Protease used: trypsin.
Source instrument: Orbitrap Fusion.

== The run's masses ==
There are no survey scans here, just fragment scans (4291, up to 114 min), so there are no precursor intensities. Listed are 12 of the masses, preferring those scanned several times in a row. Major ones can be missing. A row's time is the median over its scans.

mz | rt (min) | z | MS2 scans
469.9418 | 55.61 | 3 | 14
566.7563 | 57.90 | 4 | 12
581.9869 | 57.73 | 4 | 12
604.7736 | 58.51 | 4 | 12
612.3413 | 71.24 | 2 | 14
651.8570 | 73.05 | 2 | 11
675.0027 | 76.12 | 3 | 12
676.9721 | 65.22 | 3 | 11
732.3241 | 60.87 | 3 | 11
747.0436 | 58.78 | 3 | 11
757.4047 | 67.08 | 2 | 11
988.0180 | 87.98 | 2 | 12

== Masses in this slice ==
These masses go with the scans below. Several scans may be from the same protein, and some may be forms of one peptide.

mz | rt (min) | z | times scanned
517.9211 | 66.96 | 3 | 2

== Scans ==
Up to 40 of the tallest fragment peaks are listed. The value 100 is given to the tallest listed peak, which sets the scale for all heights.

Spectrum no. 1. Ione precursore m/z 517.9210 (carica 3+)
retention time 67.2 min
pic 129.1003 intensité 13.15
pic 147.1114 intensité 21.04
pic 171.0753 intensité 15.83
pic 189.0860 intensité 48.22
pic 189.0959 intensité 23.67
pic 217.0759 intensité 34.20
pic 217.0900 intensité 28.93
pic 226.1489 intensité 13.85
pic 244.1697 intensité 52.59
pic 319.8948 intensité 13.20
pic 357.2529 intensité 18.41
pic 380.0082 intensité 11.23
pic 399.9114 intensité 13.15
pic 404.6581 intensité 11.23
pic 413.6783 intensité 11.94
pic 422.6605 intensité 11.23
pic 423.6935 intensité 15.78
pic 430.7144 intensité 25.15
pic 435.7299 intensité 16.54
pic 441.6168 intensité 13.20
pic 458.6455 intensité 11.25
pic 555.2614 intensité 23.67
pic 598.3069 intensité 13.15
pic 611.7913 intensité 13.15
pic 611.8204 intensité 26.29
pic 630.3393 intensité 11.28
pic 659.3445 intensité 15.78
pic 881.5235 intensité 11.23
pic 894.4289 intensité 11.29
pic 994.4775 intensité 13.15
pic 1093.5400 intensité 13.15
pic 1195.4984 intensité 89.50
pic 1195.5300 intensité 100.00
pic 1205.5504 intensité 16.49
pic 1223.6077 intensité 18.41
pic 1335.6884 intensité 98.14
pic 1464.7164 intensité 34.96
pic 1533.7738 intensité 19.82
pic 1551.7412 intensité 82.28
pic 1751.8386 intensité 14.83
Identified fragments:
147.1114 y1
189.0860 a2
244.1697 y2
357.2529 y3
555.2614 y11²⁺
611.7913 y12²⁺
630.3393 y6
659.3445 y13-H2O²⁺
1195.5300 b12
1205.5504 y12-NH3
1335.6884 y13
1464.7164 y14
Candidate peptides:
1) SELIDAIAASADIPK + a calcium ion in place of two protons (+37.947 Da) (site open), probability 0.90

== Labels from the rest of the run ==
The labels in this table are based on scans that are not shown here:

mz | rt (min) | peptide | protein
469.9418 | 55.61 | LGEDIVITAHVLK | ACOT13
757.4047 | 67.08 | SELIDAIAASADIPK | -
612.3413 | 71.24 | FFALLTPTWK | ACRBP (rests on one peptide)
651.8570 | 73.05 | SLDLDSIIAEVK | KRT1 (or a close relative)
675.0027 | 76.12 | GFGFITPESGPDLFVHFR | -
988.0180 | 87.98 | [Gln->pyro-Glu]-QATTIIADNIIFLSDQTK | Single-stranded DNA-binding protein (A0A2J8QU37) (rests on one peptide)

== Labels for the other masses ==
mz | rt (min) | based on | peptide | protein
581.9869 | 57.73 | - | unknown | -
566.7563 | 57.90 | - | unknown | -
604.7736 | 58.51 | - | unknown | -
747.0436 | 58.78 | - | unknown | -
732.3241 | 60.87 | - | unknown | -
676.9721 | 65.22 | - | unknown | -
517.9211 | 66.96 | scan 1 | SELIDAIAASADIPK, carrying a calcium ion in place of two protons (+37.947 Da) at an undetermined site | -